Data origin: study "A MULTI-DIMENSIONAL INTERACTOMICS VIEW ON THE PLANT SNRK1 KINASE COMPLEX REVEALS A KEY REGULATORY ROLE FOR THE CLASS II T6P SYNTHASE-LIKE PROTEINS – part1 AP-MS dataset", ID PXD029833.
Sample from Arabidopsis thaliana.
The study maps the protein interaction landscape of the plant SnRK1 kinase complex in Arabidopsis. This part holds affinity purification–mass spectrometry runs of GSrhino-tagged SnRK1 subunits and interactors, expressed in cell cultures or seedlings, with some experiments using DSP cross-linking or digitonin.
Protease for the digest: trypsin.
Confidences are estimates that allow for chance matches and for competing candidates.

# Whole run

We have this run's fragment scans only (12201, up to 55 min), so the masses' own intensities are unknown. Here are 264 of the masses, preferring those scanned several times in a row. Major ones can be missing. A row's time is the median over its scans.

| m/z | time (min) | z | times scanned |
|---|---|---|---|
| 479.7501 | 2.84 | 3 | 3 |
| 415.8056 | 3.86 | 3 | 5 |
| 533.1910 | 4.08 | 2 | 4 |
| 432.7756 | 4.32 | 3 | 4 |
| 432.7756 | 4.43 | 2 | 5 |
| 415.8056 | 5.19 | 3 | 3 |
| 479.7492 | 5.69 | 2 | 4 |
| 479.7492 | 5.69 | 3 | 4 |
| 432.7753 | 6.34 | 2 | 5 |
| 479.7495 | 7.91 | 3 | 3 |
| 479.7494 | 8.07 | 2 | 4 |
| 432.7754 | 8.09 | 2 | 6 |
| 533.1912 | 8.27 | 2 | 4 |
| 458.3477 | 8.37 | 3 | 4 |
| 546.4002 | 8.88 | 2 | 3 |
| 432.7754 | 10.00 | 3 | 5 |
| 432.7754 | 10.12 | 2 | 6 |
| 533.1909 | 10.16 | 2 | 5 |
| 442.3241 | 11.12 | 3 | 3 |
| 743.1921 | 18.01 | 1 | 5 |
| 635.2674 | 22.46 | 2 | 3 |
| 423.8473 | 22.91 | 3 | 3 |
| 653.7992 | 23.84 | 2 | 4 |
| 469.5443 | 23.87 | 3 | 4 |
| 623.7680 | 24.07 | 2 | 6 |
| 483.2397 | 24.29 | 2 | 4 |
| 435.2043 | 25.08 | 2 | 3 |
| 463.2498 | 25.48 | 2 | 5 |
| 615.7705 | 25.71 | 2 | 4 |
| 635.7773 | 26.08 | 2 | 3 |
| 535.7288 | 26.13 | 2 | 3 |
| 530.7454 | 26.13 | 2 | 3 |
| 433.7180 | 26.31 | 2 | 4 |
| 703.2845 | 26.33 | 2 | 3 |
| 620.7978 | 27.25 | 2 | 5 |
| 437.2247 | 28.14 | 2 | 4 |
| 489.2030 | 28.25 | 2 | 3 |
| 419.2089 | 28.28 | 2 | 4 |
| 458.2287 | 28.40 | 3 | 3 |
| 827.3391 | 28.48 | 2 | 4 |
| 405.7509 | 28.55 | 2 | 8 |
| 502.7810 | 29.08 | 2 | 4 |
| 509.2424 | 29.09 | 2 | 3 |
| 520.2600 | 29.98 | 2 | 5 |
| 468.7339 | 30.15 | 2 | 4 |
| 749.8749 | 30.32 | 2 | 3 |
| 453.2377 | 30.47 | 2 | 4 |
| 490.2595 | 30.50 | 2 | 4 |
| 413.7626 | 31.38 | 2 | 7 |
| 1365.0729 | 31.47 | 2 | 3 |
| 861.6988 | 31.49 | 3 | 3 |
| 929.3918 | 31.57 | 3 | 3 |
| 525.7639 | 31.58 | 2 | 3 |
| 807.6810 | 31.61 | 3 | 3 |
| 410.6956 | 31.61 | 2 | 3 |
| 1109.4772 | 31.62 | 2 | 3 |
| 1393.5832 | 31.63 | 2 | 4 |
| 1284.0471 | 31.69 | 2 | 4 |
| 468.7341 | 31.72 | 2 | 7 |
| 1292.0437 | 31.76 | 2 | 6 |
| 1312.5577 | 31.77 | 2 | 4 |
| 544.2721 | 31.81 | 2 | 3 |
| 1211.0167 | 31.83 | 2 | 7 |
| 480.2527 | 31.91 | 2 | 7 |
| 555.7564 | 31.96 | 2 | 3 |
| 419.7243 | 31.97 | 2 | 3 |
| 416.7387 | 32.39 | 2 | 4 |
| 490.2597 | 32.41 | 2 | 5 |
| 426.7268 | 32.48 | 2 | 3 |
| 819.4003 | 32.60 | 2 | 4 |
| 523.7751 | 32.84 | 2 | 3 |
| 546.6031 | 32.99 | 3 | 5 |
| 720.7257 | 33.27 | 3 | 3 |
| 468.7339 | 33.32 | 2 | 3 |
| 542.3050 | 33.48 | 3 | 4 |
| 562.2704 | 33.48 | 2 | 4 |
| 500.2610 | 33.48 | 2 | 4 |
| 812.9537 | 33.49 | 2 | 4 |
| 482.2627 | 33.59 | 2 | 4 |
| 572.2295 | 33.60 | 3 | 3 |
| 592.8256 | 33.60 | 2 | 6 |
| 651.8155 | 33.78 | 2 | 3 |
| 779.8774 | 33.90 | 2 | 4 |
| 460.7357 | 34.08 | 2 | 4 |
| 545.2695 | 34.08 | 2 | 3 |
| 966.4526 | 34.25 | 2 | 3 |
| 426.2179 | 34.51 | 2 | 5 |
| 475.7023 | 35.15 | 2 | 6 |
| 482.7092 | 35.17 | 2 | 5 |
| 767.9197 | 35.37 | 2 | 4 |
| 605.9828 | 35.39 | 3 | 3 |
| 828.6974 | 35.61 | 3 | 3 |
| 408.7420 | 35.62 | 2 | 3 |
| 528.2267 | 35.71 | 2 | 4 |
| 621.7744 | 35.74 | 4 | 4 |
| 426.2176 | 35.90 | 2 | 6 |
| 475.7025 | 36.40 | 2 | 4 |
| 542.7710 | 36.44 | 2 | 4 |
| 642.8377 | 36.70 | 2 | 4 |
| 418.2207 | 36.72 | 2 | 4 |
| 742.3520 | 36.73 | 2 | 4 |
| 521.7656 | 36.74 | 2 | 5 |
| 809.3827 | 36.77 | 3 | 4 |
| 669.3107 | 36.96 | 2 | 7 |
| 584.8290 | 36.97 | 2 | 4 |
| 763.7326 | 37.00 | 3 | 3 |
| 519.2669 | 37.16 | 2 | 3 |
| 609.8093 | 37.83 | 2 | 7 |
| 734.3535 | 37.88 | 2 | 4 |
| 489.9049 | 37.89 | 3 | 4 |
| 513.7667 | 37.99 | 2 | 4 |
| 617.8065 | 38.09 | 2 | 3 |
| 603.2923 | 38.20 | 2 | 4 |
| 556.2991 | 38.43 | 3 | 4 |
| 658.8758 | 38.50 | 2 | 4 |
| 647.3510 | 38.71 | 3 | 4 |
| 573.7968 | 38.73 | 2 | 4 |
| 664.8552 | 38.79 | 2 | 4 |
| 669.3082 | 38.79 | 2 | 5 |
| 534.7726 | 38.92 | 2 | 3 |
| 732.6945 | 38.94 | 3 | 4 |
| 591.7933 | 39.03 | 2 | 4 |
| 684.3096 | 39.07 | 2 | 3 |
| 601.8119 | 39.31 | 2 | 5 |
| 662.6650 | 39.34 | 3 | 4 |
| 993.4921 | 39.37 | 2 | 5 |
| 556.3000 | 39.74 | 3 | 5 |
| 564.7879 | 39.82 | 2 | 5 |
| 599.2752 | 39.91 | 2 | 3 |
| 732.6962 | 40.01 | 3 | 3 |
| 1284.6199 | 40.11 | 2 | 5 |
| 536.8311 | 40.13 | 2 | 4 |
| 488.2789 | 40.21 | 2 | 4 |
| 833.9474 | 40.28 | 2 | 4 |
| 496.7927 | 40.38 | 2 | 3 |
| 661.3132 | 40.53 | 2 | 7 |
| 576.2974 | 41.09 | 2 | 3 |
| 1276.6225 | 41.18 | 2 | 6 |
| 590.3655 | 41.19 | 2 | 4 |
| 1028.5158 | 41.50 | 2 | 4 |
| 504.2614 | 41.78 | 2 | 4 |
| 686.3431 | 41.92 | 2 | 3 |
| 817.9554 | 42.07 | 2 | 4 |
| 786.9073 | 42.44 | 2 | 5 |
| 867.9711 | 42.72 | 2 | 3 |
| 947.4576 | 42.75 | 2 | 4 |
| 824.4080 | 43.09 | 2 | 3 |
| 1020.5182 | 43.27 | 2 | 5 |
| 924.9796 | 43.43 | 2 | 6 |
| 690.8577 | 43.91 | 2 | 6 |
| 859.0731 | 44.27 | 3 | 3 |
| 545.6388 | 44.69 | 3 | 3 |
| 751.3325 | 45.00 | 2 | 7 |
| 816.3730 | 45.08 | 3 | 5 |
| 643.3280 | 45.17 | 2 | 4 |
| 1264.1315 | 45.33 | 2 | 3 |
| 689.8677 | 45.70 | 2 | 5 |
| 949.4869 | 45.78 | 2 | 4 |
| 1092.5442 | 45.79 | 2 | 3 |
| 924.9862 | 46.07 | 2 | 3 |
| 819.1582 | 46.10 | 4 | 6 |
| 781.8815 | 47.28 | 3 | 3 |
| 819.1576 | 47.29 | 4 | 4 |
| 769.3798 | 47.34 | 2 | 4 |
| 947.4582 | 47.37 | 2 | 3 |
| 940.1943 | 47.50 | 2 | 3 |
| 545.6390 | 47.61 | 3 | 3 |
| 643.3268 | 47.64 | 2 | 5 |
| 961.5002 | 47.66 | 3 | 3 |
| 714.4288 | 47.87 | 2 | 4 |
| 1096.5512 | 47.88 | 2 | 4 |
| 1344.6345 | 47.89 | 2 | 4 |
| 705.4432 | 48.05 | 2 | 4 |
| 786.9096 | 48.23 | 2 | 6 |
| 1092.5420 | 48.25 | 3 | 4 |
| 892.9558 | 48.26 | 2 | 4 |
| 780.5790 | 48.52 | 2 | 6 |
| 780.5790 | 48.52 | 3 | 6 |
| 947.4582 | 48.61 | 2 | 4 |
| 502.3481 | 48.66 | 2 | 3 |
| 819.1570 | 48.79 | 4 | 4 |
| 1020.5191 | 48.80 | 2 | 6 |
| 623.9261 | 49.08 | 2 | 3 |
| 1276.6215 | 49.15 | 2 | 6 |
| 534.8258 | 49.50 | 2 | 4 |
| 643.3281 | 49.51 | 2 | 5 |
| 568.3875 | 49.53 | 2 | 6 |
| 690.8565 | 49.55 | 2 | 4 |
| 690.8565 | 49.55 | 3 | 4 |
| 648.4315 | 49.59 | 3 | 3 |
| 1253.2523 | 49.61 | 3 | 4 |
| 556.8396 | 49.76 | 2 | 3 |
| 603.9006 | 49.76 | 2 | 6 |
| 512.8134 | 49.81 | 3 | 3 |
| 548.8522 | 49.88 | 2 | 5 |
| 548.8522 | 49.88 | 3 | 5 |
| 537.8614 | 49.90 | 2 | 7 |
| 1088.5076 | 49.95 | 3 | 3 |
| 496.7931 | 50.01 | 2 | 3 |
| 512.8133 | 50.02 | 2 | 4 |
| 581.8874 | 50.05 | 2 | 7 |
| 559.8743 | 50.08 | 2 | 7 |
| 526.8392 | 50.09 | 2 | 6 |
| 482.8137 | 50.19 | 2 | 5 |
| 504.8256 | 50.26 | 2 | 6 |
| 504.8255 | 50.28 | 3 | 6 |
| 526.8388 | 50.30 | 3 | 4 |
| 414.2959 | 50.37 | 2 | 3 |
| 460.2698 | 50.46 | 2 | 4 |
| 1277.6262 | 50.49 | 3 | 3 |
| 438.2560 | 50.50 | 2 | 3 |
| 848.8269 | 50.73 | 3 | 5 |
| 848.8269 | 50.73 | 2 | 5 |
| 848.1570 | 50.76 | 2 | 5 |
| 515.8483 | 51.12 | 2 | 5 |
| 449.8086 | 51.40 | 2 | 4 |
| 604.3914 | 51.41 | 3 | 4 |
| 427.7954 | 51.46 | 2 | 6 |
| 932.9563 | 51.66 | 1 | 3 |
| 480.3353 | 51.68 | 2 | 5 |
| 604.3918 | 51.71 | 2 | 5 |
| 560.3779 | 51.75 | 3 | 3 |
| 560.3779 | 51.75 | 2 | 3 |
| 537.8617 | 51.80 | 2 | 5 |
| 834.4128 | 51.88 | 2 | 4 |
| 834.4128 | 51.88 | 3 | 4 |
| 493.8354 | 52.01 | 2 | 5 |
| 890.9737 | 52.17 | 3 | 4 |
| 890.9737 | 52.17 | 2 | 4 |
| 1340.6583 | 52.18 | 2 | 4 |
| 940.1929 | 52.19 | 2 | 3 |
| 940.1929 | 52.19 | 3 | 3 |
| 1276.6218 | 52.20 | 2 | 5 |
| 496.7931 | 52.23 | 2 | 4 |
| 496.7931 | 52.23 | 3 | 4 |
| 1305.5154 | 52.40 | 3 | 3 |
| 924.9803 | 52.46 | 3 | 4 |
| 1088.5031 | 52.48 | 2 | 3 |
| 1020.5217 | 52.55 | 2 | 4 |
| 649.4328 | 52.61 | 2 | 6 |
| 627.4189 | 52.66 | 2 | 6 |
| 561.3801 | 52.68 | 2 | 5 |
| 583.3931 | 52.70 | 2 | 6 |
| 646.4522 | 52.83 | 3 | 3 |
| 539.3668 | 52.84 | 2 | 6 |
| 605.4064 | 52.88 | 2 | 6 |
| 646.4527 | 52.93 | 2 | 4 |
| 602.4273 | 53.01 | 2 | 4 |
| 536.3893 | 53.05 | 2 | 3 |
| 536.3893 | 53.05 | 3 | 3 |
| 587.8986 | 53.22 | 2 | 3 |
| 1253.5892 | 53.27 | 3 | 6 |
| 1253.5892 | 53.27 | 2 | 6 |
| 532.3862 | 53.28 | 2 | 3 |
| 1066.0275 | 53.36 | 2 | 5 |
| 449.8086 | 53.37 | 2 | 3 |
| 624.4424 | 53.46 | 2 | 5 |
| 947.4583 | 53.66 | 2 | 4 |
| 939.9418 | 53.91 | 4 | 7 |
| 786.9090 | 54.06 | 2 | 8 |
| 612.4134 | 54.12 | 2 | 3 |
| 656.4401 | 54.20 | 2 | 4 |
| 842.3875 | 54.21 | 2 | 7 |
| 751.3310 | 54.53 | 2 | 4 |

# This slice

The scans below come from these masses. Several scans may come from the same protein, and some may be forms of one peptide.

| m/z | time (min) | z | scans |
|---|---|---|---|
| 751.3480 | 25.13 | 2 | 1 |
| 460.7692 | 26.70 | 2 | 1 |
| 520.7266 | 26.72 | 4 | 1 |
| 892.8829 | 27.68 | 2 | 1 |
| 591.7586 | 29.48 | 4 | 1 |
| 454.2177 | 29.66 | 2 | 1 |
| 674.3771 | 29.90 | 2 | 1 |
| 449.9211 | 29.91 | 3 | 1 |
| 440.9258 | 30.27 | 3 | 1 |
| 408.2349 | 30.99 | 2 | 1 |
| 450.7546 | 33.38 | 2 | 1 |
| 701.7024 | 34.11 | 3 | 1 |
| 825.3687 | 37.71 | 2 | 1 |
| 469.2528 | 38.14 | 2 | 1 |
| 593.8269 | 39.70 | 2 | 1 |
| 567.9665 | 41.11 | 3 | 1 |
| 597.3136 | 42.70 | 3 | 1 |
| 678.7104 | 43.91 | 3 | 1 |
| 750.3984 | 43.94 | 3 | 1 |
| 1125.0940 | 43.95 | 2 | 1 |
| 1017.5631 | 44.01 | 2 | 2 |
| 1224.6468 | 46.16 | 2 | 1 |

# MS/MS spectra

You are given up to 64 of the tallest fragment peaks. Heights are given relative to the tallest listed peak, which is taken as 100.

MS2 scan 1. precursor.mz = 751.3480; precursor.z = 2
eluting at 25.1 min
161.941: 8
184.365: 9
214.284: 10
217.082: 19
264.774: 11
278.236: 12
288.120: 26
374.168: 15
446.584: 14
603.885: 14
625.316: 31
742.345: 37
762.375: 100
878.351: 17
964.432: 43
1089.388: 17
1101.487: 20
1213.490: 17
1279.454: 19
Top hit: SEALHSDHHQQGR
Certainty: 0.99
Protein: Dof zinc finger protein DOF2.5 (DOF2.5, Q9ZPY0)
Peak identities:
| m/z | ion |
|---|---|
| 762.375 | y6+ |
| 964.432 | y8+ |
| 742.345 | prec-H2O++ |
| 625.316 | y5+ |
| 288.120 | b3+ |
| 1101.487 | y9+ |
| 217.082 | b2+ |

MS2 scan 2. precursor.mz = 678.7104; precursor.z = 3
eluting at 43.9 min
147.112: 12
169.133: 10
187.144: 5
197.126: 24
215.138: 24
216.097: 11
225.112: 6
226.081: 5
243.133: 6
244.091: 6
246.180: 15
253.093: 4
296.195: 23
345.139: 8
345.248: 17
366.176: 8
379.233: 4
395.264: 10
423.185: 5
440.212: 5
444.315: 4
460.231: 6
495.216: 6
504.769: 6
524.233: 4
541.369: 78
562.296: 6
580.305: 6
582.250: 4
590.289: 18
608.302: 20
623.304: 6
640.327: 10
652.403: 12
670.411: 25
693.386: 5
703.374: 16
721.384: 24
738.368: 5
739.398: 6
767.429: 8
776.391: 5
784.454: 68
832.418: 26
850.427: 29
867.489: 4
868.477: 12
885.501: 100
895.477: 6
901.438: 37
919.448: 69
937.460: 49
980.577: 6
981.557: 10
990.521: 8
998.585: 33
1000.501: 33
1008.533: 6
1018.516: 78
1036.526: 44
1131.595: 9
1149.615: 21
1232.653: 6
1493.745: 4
Top hit: ELLDHLESVLTNEPVVVK
Certainty: 0.99
Protein: Probable alpha,alpha-trehalose-phosphate synthase [UDP-forming] 11 (TPS11, Q9ZV48)
Peak identities:
| m/z | ion |
|---|---|
| 885.501 | y8+ |
| 541.369 | y5+ |
| 1018.516 | b9-H2O+ |
| 919.448 | b8-H2O+ |
| 784.454 | y7+ |
| 937.460 | b8+ |
| 1036.526 | b9+ |
| 998.585 | y9+ |
| 850.427 | b7+ |
| 832.418 | b7-H2O+ |
| 670.411 | y6+ |
| 721.384 | b6+ |
| 215.138 | a2+ |
| 197.126 | internal PV |
| 296.195 | internal PVV |
| 1149.615 | b10+ |
| 608.302 | b5+ |
| 590.289 | b5-H2O+ |
| 345.248 | y3+ |
| 703.374 | b6-H2O+ |
| 246.180 | y2+ |
| 147.112 | y1+ |
| 868.477 | y8-NH3+ |
| 652.403 | y6-H2O+ |
| 216.097 | internal TN |
| 981.557 | y9-NH3+ |
| 395.264 | internal PVVV |
| 169.133 | internal PV-CO |
| 1131.595 | b10-H2O+ |
| 345.139 | internal TNE |
| 767.429 | y7-NH3+ |
| 366.176 | internal LDH |
| 495.216 | internal DHLE |
| 580.305 | a5+ |
| 243.133 | b2+ |
| 1008.533 | a9+ |
| 244.091 | internal NE |
| 980.577 | y9-H2O+ |
| 1232.653 | b11-H2O+ |
| 460.231 | b8-H2O++ |
| 693.386 | a6+ |
| 440.212 | internal NEPV |
| 226.081 | internal NE-H2O |
| 738.368 | b13-H2O++ |
| 253.093 | internal DH |
| 444.315 | y4+ |
| 1493.745 | b13+ |
| 867.489 | y8-H2O+ |

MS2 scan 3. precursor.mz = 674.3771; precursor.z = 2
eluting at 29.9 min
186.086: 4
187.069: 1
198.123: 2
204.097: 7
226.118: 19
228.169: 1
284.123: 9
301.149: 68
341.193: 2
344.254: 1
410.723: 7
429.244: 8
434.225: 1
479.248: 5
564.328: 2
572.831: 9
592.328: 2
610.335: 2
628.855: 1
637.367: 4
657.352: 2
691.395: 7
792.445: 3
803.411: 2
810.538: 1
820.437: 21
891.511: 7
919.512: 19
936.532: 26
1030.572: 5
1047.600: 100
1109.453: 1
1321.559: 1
Top hit: RGQHIVEVKPQG
Certainty: 0.99
Protein: Probable alpha,alpha-trehalose-phosphate synthase [UDP-forming] 11 (TPS11, Q9ZV48) (or a close relative)
Peak identities:
| m/z | ion |
|---|---|
| 1047.600 | b9+ |
| 301.149 | y3+ |
| 820.437 | b7+ |
| 919.512 | b8+ |
| 226.118 | internal PQ |
| 572.831 | b10++ |
| 284.123 | y3-NH3+ |
| 429.244 | y4+ |
| 410.723 | b7++ |
| 204.097 | y2+ |
| 891.511 | a8+ |
| 691.395 | b6+ |
| 479.248 | b4+ |
| 1030.572 | b9-NH3+ |
| 186.086 | y2-H2O+ |
| 792.445 | a7+ |
| 803.411 | b7-NH3+ |
| 198.123 | internal PQ-CO |
| 657.352 | y6+ |
| 592.328 | b5+ |
| 187.069 | y2-NH3+ |
| 228.169 | internal VK |

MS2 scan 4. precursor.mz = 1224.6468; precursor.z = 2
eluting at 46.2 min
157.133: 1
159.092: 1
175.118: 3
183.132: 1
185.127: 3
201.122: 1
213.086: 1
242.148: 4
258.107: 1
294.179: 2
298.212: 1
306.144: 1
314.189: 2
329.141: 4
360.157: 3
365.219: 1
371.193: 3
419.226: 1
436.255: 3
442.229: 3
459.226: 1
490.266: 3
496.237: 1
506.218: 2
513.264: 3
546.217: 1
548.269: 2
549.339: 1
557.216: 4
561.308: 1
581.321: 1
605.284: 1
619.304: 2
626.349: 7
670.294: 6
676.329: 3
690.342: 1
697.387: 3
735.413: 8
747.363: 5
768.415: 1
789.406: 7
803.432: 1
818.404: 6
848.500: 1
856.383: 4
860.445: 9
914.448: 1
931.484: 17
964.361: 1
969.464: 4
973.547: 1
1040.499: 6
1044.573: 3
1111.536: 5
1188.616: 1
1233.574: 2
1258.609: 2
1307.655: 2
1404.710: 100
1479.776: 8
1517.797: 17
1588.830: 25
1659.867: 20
Top hit: AILQEAYAAIPNSEEIWLAAFK
Certainty: 0.99
Protein: Protein STABILIZED1 (STA1, Q9ZT71)
Peak identities:
| m/z | ion |
|---|---|
| 1404.710 | y12+ |
| 1588.830 | y14+ |
| 1659.867 | y15+ |
| 1517.797 | y13+ |
| 931.484 | b9+ |
| 860.445 | b8+ |
| 735.413 | y6+ |
| 789.406 | b7+ |
| 626.349 | b6+ |
| 242.148 | internal LQ |
| 557.216 | internal PNSEE |
| 185.127 | b2+ |
| 371.193 | internal LQE |
| 1044.573 | b10+ |
| 436.255 | y4+ |
| 442.229 | internal LQEA |
| 294.179 | y2+ |
| 1307.655 | y11+ |
| 549.339 | y5+ |
| 848.500 | y7+ |
| 914.448 | b9-NH3+ |
| 258.107 | internal QE |
| 306.144 | internal AYA |
| 298.212 | b3+ |
| 159.092 | imm W |
| 365.219 | y3+ |
| 157.133 | a2+ |
| 419.226 | y4-NH3+ |

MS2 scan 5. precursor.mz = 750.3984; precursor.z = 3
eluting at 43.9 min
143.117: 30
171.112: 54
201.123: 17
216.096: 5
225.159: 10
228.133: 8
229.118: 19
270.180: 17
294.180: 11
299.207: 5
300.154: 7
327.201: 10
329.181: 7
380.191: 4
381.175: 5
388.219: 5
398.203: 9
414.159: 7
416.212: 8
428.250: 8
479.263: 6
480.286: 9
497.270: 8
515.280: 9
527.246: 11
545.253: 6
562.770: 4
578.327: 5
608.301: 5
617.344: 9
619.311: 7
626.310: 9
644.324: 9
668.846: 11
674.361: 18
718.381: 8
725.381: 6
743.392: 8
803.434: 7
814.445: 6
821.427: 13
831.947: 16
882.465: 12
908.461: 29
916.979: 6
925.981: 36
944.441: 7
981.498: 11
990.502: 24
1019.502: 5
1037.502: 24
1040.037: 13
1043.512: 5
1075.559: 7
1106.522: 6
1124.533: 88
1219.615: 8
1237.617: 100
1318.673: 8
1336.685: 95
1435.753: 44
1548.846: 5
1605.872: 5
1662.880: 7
Top hit: VAVESTGGLVVLSESFGHSVFK
Certainty: 0.99
Protein: Protein transport protein SEC23 F (SEC23F, Q8VXX0)
Peak identities:
| m/z | ion |
|---|---|
| 1237.617 | y11+ |
| 1336.685 | y12+ |
| 1124.533 | y10+ |
| 171.112 | b2+ |
| 1435.753 | y13+ |
| 925.981 | y18++ |
| 143.117 | a2+ |
| 908.461 | y8+ |
| 990.502 | y19++ |
| 1037.502 | y9+ |
| 229.118 | internal VE |
| 674.361 | y6+ |
| 270.180 | b3+ |
| 201.123 | internal LS |
| 831.947 | y16++ |
| 821.427 | y7+ |
| 1040.037 | y20++ |
| 882.465 | y17++ |
| 981.498 | y19-H2O++ |
| 294.180 | y2+ |
| 668.846 | y12++ |
| 327.201 | internal GGLV |
| 626.310 | b7-H2O+ |
| 617.344 | y5+ |
| 644.324 | b7+ |
| 718.381 | y13++ |
| 228.133 | internal GGL |
| 1219.615 | y11-H2O+ |
| 1318.673 | y12-H2O+ |
| 1075.559 | y21++ |
| 1662.880 | y16+ |
| 619.311 | y11++ |
| 803.434 | y15++ |
| 300.154 | internal AVE |
| 329.181 | internal TGGL |
| 1106.522 | y10-H2O+ |
| 916.979 | y18-H2O++ |
| 1548.846 | y14+ |
| 216.096 | internal TGG |
| 1605.872 | y15+ |
| 562.770 | y10++ |

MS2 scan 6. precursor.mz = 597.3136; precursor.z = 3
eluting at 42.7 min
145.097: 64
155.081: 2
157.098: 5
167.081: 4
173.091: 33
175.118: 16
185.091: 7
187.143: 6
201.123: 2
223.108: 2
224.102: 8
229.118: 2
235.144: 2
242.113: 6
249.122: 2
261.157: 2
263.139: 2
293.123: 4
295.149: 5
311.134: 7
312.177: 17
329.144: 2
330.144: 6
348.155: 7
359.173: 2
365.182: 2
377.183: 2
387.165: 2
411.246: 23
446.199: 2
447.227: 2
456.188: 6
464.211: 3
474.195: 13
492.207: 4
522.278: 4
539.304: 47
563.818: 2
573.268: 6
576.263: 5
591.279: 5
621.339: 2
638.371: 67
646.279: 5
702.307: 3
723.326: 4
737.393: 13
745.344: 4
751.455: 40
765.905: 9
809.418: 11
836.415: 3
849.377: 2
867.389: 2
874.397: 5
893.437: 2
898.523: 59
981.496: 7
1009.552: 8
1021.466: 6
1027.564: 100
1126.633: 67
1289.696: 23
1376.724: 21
Top hit: TASGPSYVEFLVQVHR
Certainty: 0.99
Protein: Protein transport protein SEC24 C (SEC24C, Q9M081)
Peak identities:
| m/z | ion |
|---|---|
| 1027.564 | y8+ |
| 638.371 | y5+ |
| 1126.633 | y9+ |
| 145.097 | a2+ |
| 898.523 | y7+ |
| 539.304 | y4+ |
| 751.455 | y6+ |
| 173.091 | b2+ |
| 1289.696 | y10+ |
| 411.246 | y3+ |
| 1376.724 | y11+ |
| 312.177 | y2+ |
| 175.118 | y1+ |
| 737.393 | y12++ |
| 809.418 | y14++ |
| 765.905 | y13++ |
| 1009.552 | y8-H2O+ |
| 348.155 | internal PSY |
| 185.091 | internal PS |
| 330.144 | internal PSY-H2O |
| 242.113 | b3-H2O+ |
| 1021.466 | b10-H2O+ |
| 874.397 | b9-H2O+ |
| 576.263 | internal PSYVE |
| 295.149 | y2-NH3+ |
| 646.279 | b7-H2O+ |
| 157.098 | internal PS-CO |
| 167.081 | internal PS-H2O |
| 522.278 | y4-NH3+ |
| 745.344 | b8-H2O+ |
| 263.139 | internal YV |
| 563.818 | y9++ |
| 201.123 | internal VE-CO |
| 229.118 | internal VE |
| 329.144 | internal SGPS |
| 235.144 | internal YV-CO |
| 261.157 | internal FL |
| 621.339 | y5-NH3+ |
| 155.081 | b2-H2O+ |

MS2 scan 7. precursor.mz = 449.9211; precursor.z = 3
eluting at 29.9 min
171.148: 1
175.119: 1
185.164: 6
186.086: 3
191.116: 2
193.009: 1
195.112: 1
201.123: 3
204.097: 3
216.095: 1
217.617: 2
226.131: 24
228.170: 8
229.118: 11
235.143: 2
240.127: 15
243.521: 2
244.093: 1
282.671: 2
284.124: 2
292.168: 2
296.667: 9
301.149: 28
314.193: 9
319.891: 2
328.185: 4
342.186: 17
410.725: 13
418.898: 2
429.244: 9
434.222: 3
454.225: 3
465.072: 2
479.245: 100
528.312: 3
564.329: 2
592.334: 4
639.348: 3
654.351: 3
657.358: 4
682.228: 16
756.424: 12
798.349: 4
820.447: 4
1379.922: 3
Same neutral mass as scan 3, in a different charge state and at about the same time. Recurring here: scan 3's b4+, b5+, b7+, b7++, y2+, y3+, y4+ and y6+.
Top hit: RGQHIVEVKPQG
Certainty: 0.99
Protein: Probable alpha,alpha-trehalose-phosphate synthase [UDP-forming] 11 (TPS11, Q9ZV48) (or a close relative)
Peak identities:
| m/z | ion |
|---|---|
| 479.245 | b4+ |
| 301.149 | y3+ |
| 342.186 | b3+ |
| 240.127 | b4++ |
| 410.725 | b7++ |
| 756.424 | y7+ |
| 229.118 | internal VE |
| 429.244 | y4+ |
| 296.667 | b5++ |
| 314.193 | a3+ |
| 228.170 | internal VK |
| 820.447 | b7+ |
| 328.185 | internal VEV |
| 592.334 | b5+ |
| 657.358 | y6+ |
| 528.312 | y5+ |
| 204.097 | y2+ |
| 201.123 | internal VE-CO |
| 186.086 | y2-H2O+ |
| 639.348 | y6-H2O+ |
| 284.124 | y3-NH3+ |

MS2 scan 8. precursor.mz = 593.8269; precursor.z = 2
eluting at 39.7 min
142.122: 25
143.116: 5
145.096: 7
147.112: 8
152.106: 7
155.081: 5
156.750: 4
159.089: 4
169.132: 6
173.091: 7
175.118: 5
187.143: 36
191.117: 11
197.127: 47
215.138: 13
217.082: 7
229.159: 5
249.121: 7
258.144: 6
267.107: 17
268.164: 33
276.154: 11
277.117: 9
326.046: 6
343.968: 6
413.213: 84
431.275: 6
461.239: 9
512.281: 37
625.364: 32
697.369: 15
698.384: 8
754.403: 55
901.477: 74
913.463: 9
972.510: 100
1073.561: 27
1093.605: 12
Top hit: LTAFELVHEK
Certainty: 0.99
Protein: Methylthioribose-1-phosphate isomerase (At2g05830, Q9ZUG4)
Peak identities:
| m/z | ion |
|---|---|
| 972.510 | y8+ |
| 413.213 | y3+ |
| 901.477 | y7+ |
| 754.403 | y6+ |
| 197.127 | b2-H2O+ |
| 512.281 | y4+ |
| 187.143 | a2+ |
| 268.164 | b3-H2O+ |
| 625.364 | y5+ |
| 1073.561 | y9+ |
| 267.107 | internal HE |
| 215.138 | b2+ |
| 276.154 | y2+ |
| 277.117 | internal FE |
| 461.239 | internal AFEL |
| 147.112 | y1+ |
| 145.096 | internal TA-CO |
| 249.121 | internal FE-CO |
| 173.091 | internal TA |
| 258.144 | y2-H2O+ |
| 155.081 | internal TA-H2O |

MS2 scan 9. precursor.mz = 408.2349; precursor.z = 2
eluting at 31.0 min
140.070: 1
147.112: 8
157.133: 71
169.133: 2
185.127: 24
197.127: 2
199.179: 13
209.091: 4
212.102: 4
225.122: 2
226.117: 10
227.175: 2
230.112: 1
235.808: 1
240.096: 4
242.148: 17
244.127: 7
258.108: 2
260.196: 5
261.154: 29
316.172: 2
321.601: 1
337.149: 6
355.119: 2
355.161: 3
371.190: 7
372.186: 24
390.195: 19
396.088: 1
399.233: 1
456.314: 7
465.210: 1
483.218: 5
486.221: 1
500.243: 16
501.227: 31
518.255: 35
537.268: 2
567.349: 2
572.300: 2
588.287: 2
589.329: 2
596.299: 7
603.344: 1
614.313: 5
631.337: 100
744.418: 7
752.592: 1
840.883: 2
Top hit: ALLQENK
Certainty: 0.99
Protein: DNA/RNA-binding protein Alba-like domain-containing protein (AN1_LOCUS2157, A0A654EDD5)
Peak identities:
| m/z | ion |
|---|---|
| 631.337 | y5+ |
| 157.133 | a2+ |
| 518.255 | y4+ |
| 501.227 | y4-NH3+ |
| 261.154 | y2+ |
| 372.186 | y3-H2O+ |
| 185.127 | b2+ |
| 390.195 | y3+ |
| 242.148 | internal LQ |
| 500.243 | y4-H2O+ |
| 199.179 | internal LL-CO |
| 147.112 | y1+ |
| 371.190 | internal LQE |
| 744.418 | y6+ |
| 244.127 | y2-NH3+ |
| 614.313 | y5-NH3+ |
| 240.096 | internal QE-H2O |
| 227.175 | internal LL |
| 258.108 | internal QE |
| 316.172 | y5++ |
| 230.112 | internal QE-CO |

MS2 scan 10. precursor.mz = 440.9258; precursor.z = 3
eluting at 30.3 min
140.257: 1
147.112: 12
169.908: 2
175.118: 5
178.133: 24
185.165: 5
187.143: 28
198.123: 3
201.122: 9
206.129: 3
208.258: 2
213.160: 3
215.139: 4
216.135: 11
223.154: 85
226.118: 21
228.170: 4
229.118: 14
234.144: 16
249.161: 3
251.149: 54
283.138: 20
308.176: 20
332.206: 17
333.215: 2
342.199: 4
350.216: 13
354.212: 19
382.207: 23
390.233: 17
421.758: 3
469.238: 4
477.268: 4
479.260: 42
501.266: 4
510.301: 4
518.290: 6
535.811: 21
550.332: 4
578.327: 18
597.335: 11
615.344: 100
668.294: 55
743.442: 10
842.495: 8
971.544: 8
Top hit: HIVEVKPQGVSK
Certainty: 0.99
Protein: Probable alpha,alpha-trehalose-phosphate synthase [UDP-forming] 11 (TPS11, Q9ZV48) (or a close relative)
Peak identities:
| m/z | ion |
|---|---|
| 615.344 | y6+ |
| 223.154 | a2+ |
| 251.149 | b2+ |
| 479.260 | b4+ |
| 382.207 | internal PQGV |
| 535.811 | y10++ |
| 226.118 | internal PQ |
| 308.176 | y6++ |
| 283.138 | internal PQG |
| 354.212 | internal KPQ |
| 578.327 | b5+ |
| 332.206 | b3-H2O+ |
| 390.233 | y4+ |
| 234.144 | y2+ |
| 229.118 | internal VE |
| 350.216 | b3+ |
| 147.112 | y1+ |
| 216.135 | y2-H2O+ |
| 597.335 | y6-H2O+ |
| 743.442 | y7+ |
| 201.122 | internal VE-CO |
| 971.544 | y9+ |
| 518.290 | y5+ |
| 185.165 | internal IV-CO |
| 469.238 | internal PQGVS |
| 550.332 | a5+ |
| 501.266 | y5-NH3+ |
| 228.170 | internal VK |
| 477.268 | y9-H2O++ |
| 342.199 | internal IVE |
| 213.160 | internal IV |
| 421.758 | y8++ |
| 198.123 | internal PQ-CO |
| 333.215 | y3+ |

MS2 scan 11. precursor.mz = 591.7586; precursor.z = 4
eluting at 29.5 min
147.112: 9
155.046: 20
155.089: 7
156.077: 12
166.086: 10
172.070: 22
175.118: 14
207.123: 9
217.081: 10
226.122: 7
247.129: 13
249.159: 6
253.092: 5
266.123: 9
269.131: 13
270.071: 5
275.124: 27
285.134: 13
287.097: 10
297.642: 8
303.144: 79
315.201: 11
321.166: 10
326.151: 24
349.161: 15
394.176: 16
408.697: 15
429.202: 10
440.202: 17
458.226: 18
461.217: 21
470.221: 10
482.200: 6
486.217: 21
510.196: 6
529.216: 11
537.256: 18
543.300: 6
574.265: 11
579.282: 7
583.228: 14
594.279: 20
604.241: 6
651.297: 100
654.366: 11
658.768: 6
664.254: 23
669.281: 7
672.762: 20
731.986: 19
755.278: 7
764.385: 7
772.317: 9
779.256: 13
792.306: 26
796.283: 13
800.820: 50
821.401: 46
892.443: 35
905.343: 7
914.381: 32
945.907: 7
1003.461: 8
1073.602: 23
Top hit: GNDEQHDHHHHQAGLGGPHHF
Certainty: 0.99
Protein: AT-hook motif nuclear-localized protein 14 (AHL14, A1L4X7)
Peak identities:
| m/z | ion |
|---|---|
| 651.297 | y6+ |
| 303.144 | y2+ |
| 800.820 | b14++ |
| 821.401 | y8+ |
| 892.443 | y9+ |
| 914.381 | b17++ |
| 275.124 | internal HH |
| 792.306 | b14-NH3++ |
| 326.151 | y6++ |
| 664.254 | b11-NH3++ |
| 172.070 | b2+ |
| 155.046 | b2-NH3+ |
| 672.762 | b11++ |
| 594.279 | y5+ |
| 537.256 | y4+ |
| 440.202 | y3+ |
| 349.161 | internal GGPH |
| 285.134 | y2-H2O+ |
| 779.256 | b7-NH3+ |
| 796.283 | b7+ |
| 269.131 | y4++ |
| 247.129 | internal HH-CO |
| 287.097 | b3+ |
| 166.086 | y1+ |
| 266.123 | internal QH |
| 772.317 | b13++ |
| 297.642 | y5++ |
| 1003.461 | y10-NH3+ |
| 764.385 | y7+ |
| 579.282 | y11++ |
| 510.196 | internal DEQH |
| 253.092 | internal HD |
| 270.071 | b3-NH3+ |

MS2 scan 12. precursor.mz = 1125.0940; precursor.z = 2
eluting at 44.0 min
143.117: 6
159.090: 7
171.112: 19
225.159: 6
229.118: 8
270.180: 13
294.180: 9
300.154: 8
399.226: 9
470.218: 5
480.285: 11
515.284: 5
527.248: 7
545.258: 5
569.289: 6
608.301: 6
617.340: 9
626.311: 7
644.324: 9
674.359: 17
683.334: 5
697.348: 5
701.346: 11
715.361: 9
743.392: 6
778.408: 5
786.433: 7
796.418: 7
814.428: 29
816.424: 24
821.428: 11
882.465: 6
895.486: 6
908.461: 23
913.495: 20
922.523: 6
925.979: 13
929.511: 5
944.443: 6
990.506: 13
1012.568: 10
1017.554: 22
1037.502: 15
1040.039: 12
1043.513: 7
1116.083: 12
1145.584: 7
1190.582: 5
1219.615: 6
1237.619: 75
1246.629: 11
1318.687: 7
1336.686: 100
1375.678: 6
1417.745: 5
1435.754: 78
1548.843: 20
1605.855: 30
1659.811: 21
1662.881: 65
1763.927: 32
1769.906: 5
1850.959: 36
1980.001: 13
The same neutral mass as scan 5, in a different charge state and at about the same time. The peaks in common include that scan's y13+, y14+, y15+, y16+, y17++, y18++, y19++ and y20++.
Top hit: VAVESTGGLVVLSESFGHSVFK
Certainty: 0.99
Protein: Protein transport protein SEC23 F (SEC23F, Q8VXX0)
Peak identities:
| m/z | ion |
|---|---|
| 1336.686 | y12+ |
| 1435.754 | y13+ |
| 1237.619 | y11+ |
| 1662.881 | y16+ |
| 1850.959 | y18+ |
| 1763.927 | y17+ |
| 1605.855 | y15+ |
| 814.428 | b9+ |
| 908.461 | y8+ |
| 1548.843 | y14+ |
| 913.495 | b10+ |
| 171.112 | b2+ |
| 674.359 | y6+ |
| 1037.502 | y9+ |
| 990.506 | y19++ |
| 1980.001 | y19+ |
| 270.180 | b3+ |
| 925.979 | y18++ |
| 1116.083 | prec-H2O++ |
| 1040.039 | y20++ |
| 821.428 | y7+ |
| 701.346 | b8+ |
| 480.285 | y4+ |
| 1012.568 | b11+ |
| 617.340 | y5+ |
| 294.180 | y2+ |
| 399.226 | b4+ |
| 644.324 | b7+ |
| 229.118 | internal VE |
| 300.154 | internal AVE |
| 786.433 | a9+ |
| 626.311 | b7-H2O+ |
| 796.418 | b9-H2O+ |
| 1318.687 | y12-H2O+ |
| 143.117 | a2+ |
| 1219.615 | y11-H2O+ |
| 895.486 | b10-H2O+ |
| 569.289 | b6-H2O+ |
| 882.465 | y17++ |
| 1769.906 | b18+ |
| 1417.745 | y13-H2O+ |
| 683.334 | b8-H2O+ |
Probably co-isolated: WNSNSPWETSELPADLSWK [z=2] - y7+ 816.424, y8+ 929.511, y10+ 1145.584, y11+ 1246.629, y12+ 1375.678

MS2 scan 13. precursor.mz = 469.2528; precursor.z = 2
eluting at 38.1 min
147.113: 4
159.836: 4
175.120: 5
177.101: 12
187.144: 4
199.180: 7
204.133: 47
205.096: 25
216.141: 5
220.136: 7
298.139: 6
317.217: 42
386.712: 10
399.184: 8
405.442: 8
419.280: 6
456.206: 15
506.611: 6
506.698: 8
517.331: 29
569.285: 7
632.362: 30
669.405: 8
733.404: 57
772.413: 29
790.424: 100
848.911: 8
Top hit: FGTDSIIGK
Certainty: 0.99
Protein: hypothetical protein (AT9943_LOCUS12798, A0A7G2EVC9)
Peak identities:
| m/z | ion |
|---|---|
| 790.424 | y8+ |
| 733.404 | y7+ |
| 204.133 | y2+ |
| 317.217 | y3+ |
| 632.362 | y6+ |
| 517.331 | y5+ |
| 772.413 | y8-H2O+ |
| 205.096 | b2+ |
| 177.101 | a2+ |
| 386.712 | y8-H2O++ |
| 147.113 | y1+ |

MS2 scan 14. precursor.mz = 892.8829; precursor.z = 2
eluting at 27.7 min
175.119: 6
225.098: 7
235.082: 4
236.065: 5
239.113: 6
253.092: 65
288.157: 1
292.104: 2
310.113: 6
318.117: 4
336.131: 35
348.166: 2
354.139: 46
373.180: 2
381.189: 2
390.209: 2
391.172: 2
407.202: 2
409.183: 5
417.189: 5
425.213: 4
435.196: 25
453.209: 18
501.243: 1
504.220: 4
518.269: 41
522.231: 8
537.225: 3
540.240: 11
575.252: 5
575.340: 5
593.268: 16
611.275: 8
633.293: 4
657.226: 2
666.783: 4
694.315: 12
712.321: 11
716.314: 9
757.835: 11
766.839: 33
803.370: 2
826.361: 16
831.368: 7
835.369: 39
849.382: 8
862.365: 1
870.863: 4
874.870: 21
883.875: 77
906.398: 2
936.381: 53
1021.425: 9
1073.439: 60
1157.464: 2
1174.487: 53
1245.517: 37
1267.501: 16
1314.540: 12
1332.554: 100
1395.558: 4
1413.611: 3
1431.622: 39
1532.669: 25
Top hit: DHTVSATHGDMDQNTR
Certainty: 0.99
Protein: Eukaryotic initiation factor 4A-1 (EIF4A1, P41376) (or a close relative)
Peak identities:
| m/z | ion |
|---|---|
| 1332.554 | y12+ |
| 883.875 | prec-H2O++ |
| 253.092 | b2+ |
| 1073.439 | y9+ |
| 1174.487 | y10+ |
| 936.381 | y8+ |
| 354.139 | b3+ |
| 518.269 | y4+ |
| 1431.622 | y13+ |
| 835.369 | y15++ |
| 1245.517 | y11+ |
| 336.131 | b3-H2O+ |
| 766.839 | y14++ |
| 1532.669 | y14+ |
| 435.196 | b4-H2O+ |
| 453.209 | b4+ |
| 1267.501 | b12+ |
| 826.361 | y15-H2O++ |
| 593.268 | b6-H2O+ |
| 694.315 | b7-H2O+ |
| 1314.540 | y12-H2O+ |
| 712.321 | b7+ |
| 540.240 | b5+ |
| 757.835 | y14-H2O++ |
| 716.314 | y13++ |
| 1021.425 | b10+ |
| 522.231 | b5-H2O+ |
| 611.275 | b6+ |
| 849.382 | b8+ |
| 225.098 | a2+ |
| 831.368 | b8-H2O+ |
| 310.113 | internal HGD |
| 175.119 | y1+ |
| 239.113 | internal HT |
| 633.293 | y5+ |
| 235.082 | b2-H2O+ |
| 425.213 | a4+ |
| 666.783 | y12++ |
| 1395.558 | b13+ |
| 537.225 | y9++ |
| 1413.611 | y13-H2O+ |
| 1157.464 | y10-NH3+ |
| 906.398 | b9+ |
| 390.209 | y3+ |
| 373.180 | y3-NH3+ |
| 288.157 | internal TVS |
| 501.243 | y4-NH3+ |

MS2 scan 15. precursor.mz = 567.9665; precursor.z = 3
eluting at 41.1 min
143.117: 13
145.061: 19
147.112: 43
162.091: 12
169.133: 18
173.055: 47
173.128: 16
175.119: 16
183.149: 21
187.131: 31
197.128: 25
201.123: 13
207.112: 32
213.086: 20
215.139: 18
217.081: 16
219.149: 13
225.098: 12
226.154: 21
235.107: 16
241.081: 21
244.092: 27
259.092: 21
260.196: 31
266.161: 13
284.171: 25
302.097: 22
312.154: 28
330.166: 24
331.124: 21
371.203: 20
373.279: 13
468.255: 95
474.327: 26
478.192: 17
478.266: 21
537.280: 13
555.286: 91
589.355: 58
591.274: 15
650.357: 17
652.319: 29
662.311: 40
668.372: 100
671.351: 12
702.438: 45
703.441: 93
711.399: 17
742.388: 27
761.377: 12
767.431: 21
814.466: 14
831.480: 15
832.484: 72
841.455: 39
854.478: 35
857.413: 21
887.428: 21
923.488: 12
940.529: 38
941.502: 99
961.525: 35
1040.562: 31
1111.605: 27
Top hit: FSDQLAVSSVLSPSHK
Certainty: 0.99
Protein: Zinc finger CCCH domain-containing protein 56 (At5g12850, Q9LXV4)
Peak identities:
| m/z | ion |
|---|---|
| 668.372 | y6+ |
| 941.502 | y9+ |
| 468.255 | y4+ |
| 555.286 | y5+ |
| 147.112 | y1+ |
| 662.311 | b6+ |
| 854.478 | y8+ |
| 207.112 | a2+ |
| 1040.562 | y10+ |
| 244.092 | internal DQ |
| 1111.605 | y11+ |
| 284.171 | y2+ |
| 767.431 | y7+ |
| 331.124 | internal SDQ |
| 371.203 | y3+ |
| 650.357 | y6-H2O+ |
| 478.192 | b4+ |
| 173.128 | internal LS-CO |
| 235.107 | b2+ |
| 591.274 | b5+ |
| 537.280 | y5-H2O+ |
| 266.161 | y2-H2O+ |
| 201.123 | internal LS |
| 761.377 | b7+ |
| 225.098 | internal SH |
| 923.488 | y9-H2O+ |
Probably co-isolated: GDEELDTLIK [z=2] - b2+ 173.055, y2+ 260.196, b3+ 302.097, y3+ 373.279, y4+ 474.327, y5+ 589.355, y6+ 702.438, y7+ 831.480

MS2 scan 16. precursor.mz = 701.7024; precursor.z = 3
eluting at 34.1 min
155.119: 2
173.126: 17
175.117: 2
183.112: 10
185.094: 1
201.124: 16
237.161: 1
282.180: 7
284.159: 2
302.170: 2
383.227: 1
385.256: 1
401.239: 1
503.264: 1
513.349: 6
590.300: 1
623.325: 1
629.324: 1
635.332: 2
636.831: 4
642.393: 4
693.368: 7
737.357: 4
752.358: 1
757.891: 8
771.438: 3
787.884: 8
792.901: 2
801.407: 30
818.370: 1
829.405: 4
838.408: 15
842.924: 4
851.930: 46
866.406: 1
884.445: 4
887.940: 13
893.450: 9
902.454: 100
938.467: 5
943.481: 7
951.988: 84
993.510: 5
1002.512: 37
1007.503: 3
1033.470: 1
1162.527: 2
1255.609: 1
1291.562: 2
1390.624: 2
Top hit: VTVTTSEISREEEEPIRK
Certainty: 0.99
Protein: Ribosomal RNA-processing protein 17 (At1g11240, A0A654E8Y1)
Peak identities:
| m/z | ion |
|---|---|
| 902.454 | y15++ |
| 951.988 | y16++ |
| 851.930 | y14++ |
| 1002.512 | y17++ |
| 801.407 | y13++ |
| 173.126 | a2+ |
| 201.124 | b2+ |
| 183.112 | b2-H2O+ |
| 893.450 | y15-H2O++ |
| 757.891 | y12++ |
| 282.180 | b3-H2O+ |
| 693.368 | y11++ |
| 943.481 | y16-NH3++ |
| 513.349 | y4+ |
| 993.510 | y17-H2O++ |
| 642.393 | y5+ |
| 842.924 | y14-H2O++ |
| 636.831 | y10++ |
| 771.438 | y6+ |
| 284.159 | internal TVT-H2O |
| 792.901 | y13-NH3++ |
| 302.170 | internal TVT |
| 401.239 | b4+ |
| 383.227 | b4-H2O+ |

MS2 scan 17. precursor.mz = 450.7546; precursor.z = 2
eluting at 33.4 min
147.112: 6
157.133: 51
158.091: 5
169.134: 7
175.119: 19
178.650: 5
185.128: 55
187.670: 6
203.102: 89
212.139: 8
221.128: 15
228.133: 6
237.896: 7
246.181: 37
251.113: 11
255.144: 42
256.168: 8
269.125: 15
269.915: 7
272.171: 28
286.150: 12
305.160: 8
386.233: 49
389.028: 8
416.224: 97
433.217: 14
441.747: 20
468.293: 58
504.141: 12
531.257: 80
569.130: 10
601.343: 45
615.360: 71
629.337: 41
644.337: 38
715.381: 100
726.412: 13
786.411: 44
Top hit: ERFPVPR
Certainty: 0.98
Protein: Protein transport protein SEC23 F (SEC23F, Q8VXX0) (or a close relative)
Peak identities:
| m/z | ion |
|---|---|
| 615.360 | y5+ |
| 468.293 | y4+ |
| 386.233 | y6++ |
| 601.343 | a5+ |
| 255.144 | y2-NH3+ |
| 629.337 | b5+ |
| 272.171 | y2+ |
| 441.747 | prec-H2O++ |
| 175.119 | y1+ |
| 269.125 | b2-NH3+ |
| 433.217 | b3+ |
| 286.150 | b2+ |
| 158.091 | y1-NH3+ |

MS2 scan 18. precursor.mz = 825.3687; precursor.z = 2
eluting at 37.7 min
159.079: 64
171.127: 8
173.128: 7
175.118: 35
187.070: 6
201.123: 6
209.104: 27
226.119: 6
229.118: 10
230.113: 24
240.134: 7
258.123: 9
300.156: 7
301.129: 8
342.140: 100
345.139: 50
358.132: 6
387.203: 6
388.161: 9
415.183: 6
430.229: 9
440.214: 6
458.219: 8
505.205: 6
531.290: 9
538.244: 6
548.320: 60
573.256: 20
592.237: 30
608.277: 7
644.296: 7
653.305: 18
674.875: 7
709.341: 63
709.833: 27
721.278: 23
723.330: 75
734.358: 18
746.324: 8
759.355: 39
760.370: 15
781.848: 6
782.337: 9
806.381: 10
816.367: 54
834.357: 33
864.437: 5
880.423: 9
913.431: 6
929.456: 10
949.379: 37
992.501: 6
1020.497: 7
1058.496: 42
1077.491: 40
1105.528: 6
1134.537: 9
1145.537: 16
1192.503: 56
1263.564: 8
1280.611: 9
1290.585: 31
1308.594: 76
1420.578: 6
Top hit: SAADLDKDLESYHAD
Certainty: 0.99
Protein: THO complex subunit 4D (ALY4, Q6NQ72)
Peak identities:
| m/z | ion |
|---|---|
| 342.140 | y3+ |
| 1308.594 | b12+ |
| 723.330 | b13++ |
| 159.079 | b2+ |
| 1192.503 | y10+ |
| 816.367 | b8+ |
| 345.139 | b4+ |
| 1058.496 | b10+ |
| 1077.491 | y9+ |
| 949.379 | y8+ |
| 834.357 | y7+ |
| 1290.585 | b12-H2O+ |
| 592.237 | y5+ |
| 209.104 | internal HA |
| 230.113 | b3+ |
| 721.278 | y6+ |
| 573.256 | b6+ |
| 653.305 | y11++ |
| 1145.537 | b11+ |
| 929.456 | b9+ |
| 229.118 | internal DL |
| 430.229 | a5+ |
| 388.161 | internal SYH |
| 746.324 | y13++ |
| 458.219 | b5+ |
| 301.129 | internal YH |
| 644.296 | y11-H2O++ |
| 300.156 | internal ADL |
| 187.070 | y2-H2O+ |
| 505.205 | y4+ |
| 201.123 | internal DL-CO |
| 781.848 | y14++ |
| 415.183 | internal ADLD |
| 440.214 | b5-H2O+ |

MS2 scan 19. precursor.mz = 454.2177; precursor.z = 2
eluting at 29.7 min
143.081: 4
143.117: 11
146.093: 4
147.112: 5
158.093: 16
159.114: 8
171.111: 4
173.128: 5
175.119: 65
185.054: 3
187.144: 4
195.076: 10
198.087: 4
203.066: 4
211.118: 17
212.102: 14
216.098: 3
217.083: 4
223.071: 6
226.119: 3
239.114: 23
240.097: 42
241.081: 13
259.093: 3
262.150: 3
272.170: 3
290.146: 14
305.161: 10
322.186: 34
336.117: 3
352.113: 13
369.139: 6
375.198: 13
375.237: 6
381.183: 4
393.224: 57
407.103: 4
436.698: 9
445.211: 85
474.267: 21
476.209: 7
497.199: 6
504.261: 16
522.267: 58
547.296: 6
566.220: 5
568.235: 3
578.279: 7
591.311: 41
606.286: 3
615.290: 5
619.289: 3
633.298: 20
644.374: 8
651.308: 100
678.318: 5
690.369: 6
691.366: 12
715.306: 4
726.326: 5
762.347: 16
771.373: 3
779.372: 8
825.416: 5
Top hit: QQEEAFR
Certainty: 0.99
Protein: Ribosomal RNA-processing protein 17 (At1g11240, A0A654E8Y1)
Peak identities:
| m/z | ion |
|---|---|
| 651.308 | y5+ |
| 445.211 | prec-H2O++ |
| 175.119 | y1+ |
| 522.267 | y4+ |
| 393.224 | y3+ |
| 240.097 | b2-NH3+ |
| 322.186 | y2+ |
| 239.114 | b2-H2O+ |
| 633.298 | y5-H2O+ |
| 504.261 | y4-H2O+ |
| 158.093 | y1-NH3+ |
| 762.347 | y6-NH3+ |
| 241.081 | internal EE-H2O |
| 305.161 | y2-NH3+ |
| 779.372 | y6+ |
| 497.199 | b4-H2O+ |
| 369.139 | b3-NH3+ |
| 715.306 | b6-H2O+ |
| 381.183 | y6-H2O++ |
| 568.235 | b5-H2O+ |
| 259.093 | internal EE |

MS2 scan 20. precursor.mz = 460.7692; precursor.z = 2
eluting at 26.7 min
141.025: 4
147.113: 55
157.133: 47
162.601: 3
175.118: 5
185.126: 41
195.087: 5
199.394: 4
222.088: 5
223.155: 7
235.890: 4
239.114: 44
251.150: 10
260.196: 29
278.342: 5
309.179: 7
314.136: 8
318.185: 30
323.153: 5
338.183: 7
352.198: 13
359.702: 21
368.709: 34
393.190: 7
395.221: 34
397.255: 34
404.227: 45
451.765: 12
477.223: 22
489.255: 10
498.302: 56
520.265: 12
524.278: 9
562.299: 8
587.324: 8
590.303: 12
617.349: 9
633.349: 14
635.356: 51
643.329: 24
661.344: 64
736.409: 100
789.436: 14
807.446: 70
Top hit: IATHTHIK
Certainty: 0.99
Protein: RuvB-like protein 1 (RIN1, Q9FMR9)
Peak identities:
| m/z | ion |
|---|---|
| 736.409 | y6+ |
| 807.446 | y7+ |
| 661.344 | b6+ |
| 498.302 | y4+ |
| 147.113 | y1+ |
| 635.356 | y5+ |
| 157.133 | a2+ |
| 404.227 | y7++ |
| 239.114 | internal TH |
| 185.126 | b2+ |
| 368.709 | y6++ |
| 395.221 | y7-H2O++ |
| 397.255 | y3+ |
| 318.185 | y5++ |
| 260.196 | y2+ |
| 643.329 | b6-H2O+ |
| 477.223 | internal THTH |
| 359.702 | y6-H2O++ |
| 633.349 | a6+ |
| 789.436 | y7-H2O+ |
| 352.198 | internal THI |
| 451.765 | prec-H2O++ |
| 251.150 | internal HI |
| 489.255 | internal HTHI |
| 617.349 | y5-H2O+ |
| 524.278 | b5+ |
| 223.155 | internal HI-CO |
| 309.179 | y5-H2O++ |

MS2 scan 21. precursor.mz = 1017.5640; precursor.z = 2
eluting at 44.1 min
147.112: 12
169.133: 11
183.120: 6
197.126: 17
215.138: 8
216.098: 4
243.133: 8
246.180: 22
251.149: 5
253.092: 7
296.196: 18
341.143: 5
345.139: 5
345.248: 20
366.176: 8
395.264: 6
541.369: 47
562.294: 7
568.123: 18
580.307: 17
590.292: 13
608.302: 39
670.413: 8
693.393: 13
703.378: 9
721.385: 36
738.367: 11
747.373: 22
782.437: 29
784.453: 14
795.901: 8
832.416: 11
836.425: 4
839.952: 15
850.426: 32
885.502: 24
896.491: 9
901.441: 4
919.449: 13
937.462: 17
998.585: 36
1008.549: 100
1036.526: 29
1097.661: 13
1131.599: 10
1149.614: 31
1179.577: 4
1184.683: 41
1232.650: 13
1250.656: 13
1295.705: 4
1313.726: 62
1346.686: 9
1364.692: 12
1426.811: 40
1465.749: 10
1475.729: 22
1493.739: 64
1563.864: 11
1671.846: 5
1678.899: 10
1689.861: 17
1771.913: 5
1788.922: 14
Same neutral mass as scan 2, at another charge and at about the same time. Shared peaks include scan 2's y1+, y2+, y3+, y5+, y6+, y7+, y8+ and y9+.
Top hit: ELLDHLESVLTNEPVVVK
Certainty: 0.99
Protein: Probable alpha,alpha-trehalose-phosphate synthase [UDP-forming] 11 (TPS11, Q9ZV48)
Peak identities:
| m/z | ion |
|---|---|
| 1008.549 | prec-H2O++ |
| 1493.739 | b13+ |
| 1313.726 | y12+ |
| 541.369 | y5+ |
| 1184.683 | y11+ |
| 1426.811 | y13+ |
| 608.302 | b5+ |
| 998.585 | y9+ |
| 721.385 | b6+ |
| 850.426 | b7+ |
| 1149.614 | b10+ |
| 1036.526 | b9+ |
| 782.437 | y14++ |
| 885.502 | y8+ |
| 1475.729 | b13-H2O+ |
| 246.180 | y2+ |
| 747.373 | b13++ |
| 345.248 | y3+ |
| 296.196 | internal PVV |
| 580.307 | a5+ |
| 1689.861 | b15+ |
| 197.126 | internal PV |
| 937.462 | b8+ |
| 839.952 | y15++ |
| 1788.922 | b16+ |
| 784.453 | y7+ |
| 590.292 | b5-H2O+ |
| 1250.656 | b11+ |
| 1232.650 | b11-H2O+ |
| 919.449 | b8-H2O+ |
| 693.393 | a6+ |
| 1097.661 | y10+ |
| 1364.692 | b12+ |
| 147.112 | y1+ |
| 1563.864 | y14+ |
| 832.416 | b7-H2O+ |
| 738.367 | b13-H2O++ |
| 169.133 | internal PV-CO |
| 1131.599 | b10-H2O+ |
| 1465.749 | a13+ |
| 1678.899 | y15+ |
| 896.491 | y16++ |
| 703.378 | b6-H2O+ |
| 1346.686 | b12-H2O+ |
| 366.176 | internal LDH |
| 215.138 | a2+ |
| 670.413 | y6+ |
| 243.133 | b2+ |
| 795.901 | b14++ |
| 253.092 | internal DH |
| 395.264 | internal PVVV |
| 345.139 | internal TNE |
| 1771.913 | b16-NH3+ |
| 1671.846 | b15-H2O+ |
| 251.149 | internal HL |
| 341.143 | internal NEP |
| 216.098 | internal TN |
| 1295.705 | y12-H2O+ |
| 836.425 | b15-H2O++ |

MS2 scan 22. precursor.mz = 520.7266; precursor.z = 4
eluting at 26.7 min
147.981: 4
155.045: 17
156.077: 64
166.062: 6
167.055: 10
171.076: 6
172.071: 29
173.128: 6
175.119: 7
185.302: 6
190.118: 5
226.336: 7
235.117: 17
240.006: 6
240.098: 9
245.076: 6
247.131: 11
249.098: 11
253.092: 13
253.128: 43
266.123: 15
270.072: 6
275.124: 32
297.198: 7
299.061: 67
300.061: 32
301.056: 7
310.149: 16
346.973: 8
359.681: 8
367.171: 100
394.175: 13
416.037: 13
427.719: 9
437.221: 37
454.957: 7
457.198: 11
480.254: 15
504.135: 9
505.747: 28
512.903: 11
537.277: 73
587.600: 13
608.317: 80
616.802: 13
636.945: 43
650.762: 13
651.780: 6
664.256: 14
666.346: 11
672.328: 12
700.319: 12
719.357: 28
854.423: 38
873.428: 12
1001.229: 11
Relative to scan 11, this peptide measures about 284.13 Da lighter. The peaks in common include that scan's b2+. Moved by the same mass: scan 11's y3+ to 156.077 (y1+ here), y4+ to 253.128 (y2+ here), y5+ to 310.149 (y3+ here), y6+ to 367.171 (y4+ here), y7+ to 480.254 (y5+ here).
Top hit: GNDEQHDHHHHQAGLGGPH
Certainty: 0.99
Protein: AT-hook motif nuclear-localized protein 14 (AHL14, A1L4X7)
Peak identities:
| m/z | ion |
|---|---|
| 367.171 | y4+ |
| 608.317 | y7+ |
| 537.277 | y6+ |
| 156.077 | y1+ |
| 253.128 | y2+ |
| 636.945 | y17+++ |
| 437.221 | y9++ |
| 275.124 | internal HH |
| 172.071 | b2+ |
| 505.747 | y10++ |
| 235.117 | y2-H2O+ |
| 155.045 | b2-NH3+ |
| 310.149 | y3+ |
| 480.254 | y5+ |
| 266.123 | internal QH |
| 664.256 | b11-NH3++ |
| 253.092 | internal HD |
| 873.428 | y9+ |
| 700.319 | y13++ |
| 247.131 | internal HH-CO |
| 512.903 | y14+++ |
| 270.072 | b3-NH3+ |
| 245.076 | internal DE |

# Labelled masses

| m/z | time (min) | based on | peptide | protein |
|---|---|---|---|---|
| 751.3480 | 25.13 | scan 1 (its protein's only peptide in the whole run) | SEALHSDHHQQGR | DOF2.5 (rests on one peptide) |
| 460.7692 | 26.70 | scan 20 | IATHTHIK | RIN1 |
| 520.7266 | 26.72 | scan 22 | GNDEQHDHHHHQAGLGGPH | AHL14 |
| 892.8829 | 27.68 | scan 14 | DHTVSATHGDMDQNTR | EIF4A1 (or a close relative) |
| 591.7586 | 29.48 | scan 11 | GNDEQHDHHHHQAGLGGPHHF | AHL14 |
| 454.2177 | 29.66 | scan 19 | QQEEAFR | Ribosomal RNA-processing protein 17 (A0A654E8Y1) |
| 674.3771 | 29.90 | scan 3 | RGQHIVEVKPQG | TPS11 (or a close relative) |
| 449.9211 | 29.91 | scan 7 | RGQHIVEVKPQG | TPS11 (or a close relative) |
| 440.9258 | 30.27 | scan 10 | HIVEVKPQGVSK | TPS11 (or a close relative) |
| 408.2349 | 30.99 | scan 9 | ALLQENK | DNA/RNA-binding protein Alba-like domain-containing protein (A0A654EDD5) |
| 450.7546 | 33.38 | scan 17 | ERFPVPR | SEC23F (or a close relative) |
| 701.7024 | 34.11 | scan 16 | VTVTTSEISREEEEPIRK | Ribosomal RNA-processing protein 17 (A0A654E8Y1) |
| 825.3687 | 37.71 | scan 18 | SAADLDKDLESYHAD | ALY4 |
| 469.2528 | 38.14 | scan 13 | FGTDSIIGK | hypothetical protein (A0A7G2EVC9) |
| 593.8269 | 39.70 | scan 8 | LTAFELVHEK | At2g05830 |
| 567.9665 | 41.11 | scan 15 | FSDQLAVSSVLSPSHK | At5g12850 |
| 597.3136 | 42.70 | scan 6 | TASGPSYVEFLVQVHR | SEC24C |
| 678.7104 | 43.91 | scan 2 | ELLDHLESVLTNEPVVVK | TPS11 |
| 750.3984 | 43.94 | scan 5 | VAVESTGGLVVLSESFGHSVFK | SEC23F |
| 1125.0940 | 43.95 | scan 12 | VAVESTGGLVVLSESFGHSVFK | SEC23F |
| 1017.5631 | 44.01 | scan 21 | ELLDHLESVLTNEPVVVK | TPS11 |
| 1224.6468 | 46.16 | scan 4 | AILQEAYAAIPNSEEIWLAAFK | STA1 |

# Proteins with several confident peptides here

- Scans 2, 3, 7, 10 and 21: 3 peptides of Probable alpha,alpha-trehalose-phosphate synthase [UDP-forming] 11 (TPS11, Q9ZV48). These scans cover residues 718-750 of its 862 residues. 2 of the peptides could also come from a close relative.
- Scans 5, 12 and 17: 2 peptides of Protein transport protein SEC23 F (SEC23F, Q8VXX0). These scans cover residues 372-393 and 708-714 of its 772 residues. 1 of the peptides could also come from a close relative.
- Scans 11 and 22: 2 peptides of AT-hook motif nuclear-localized protein 14 (AHL14, A1L4X7). These scans cover residues 335-355 of its 411 residues.
- Scans 16 and 19: 2 peptides of Ribosomal RNA-processing protein 17 (At1g11240, A0A654E8Y1). These scans cover residues 62-68 and 127-144 of its 200 residues.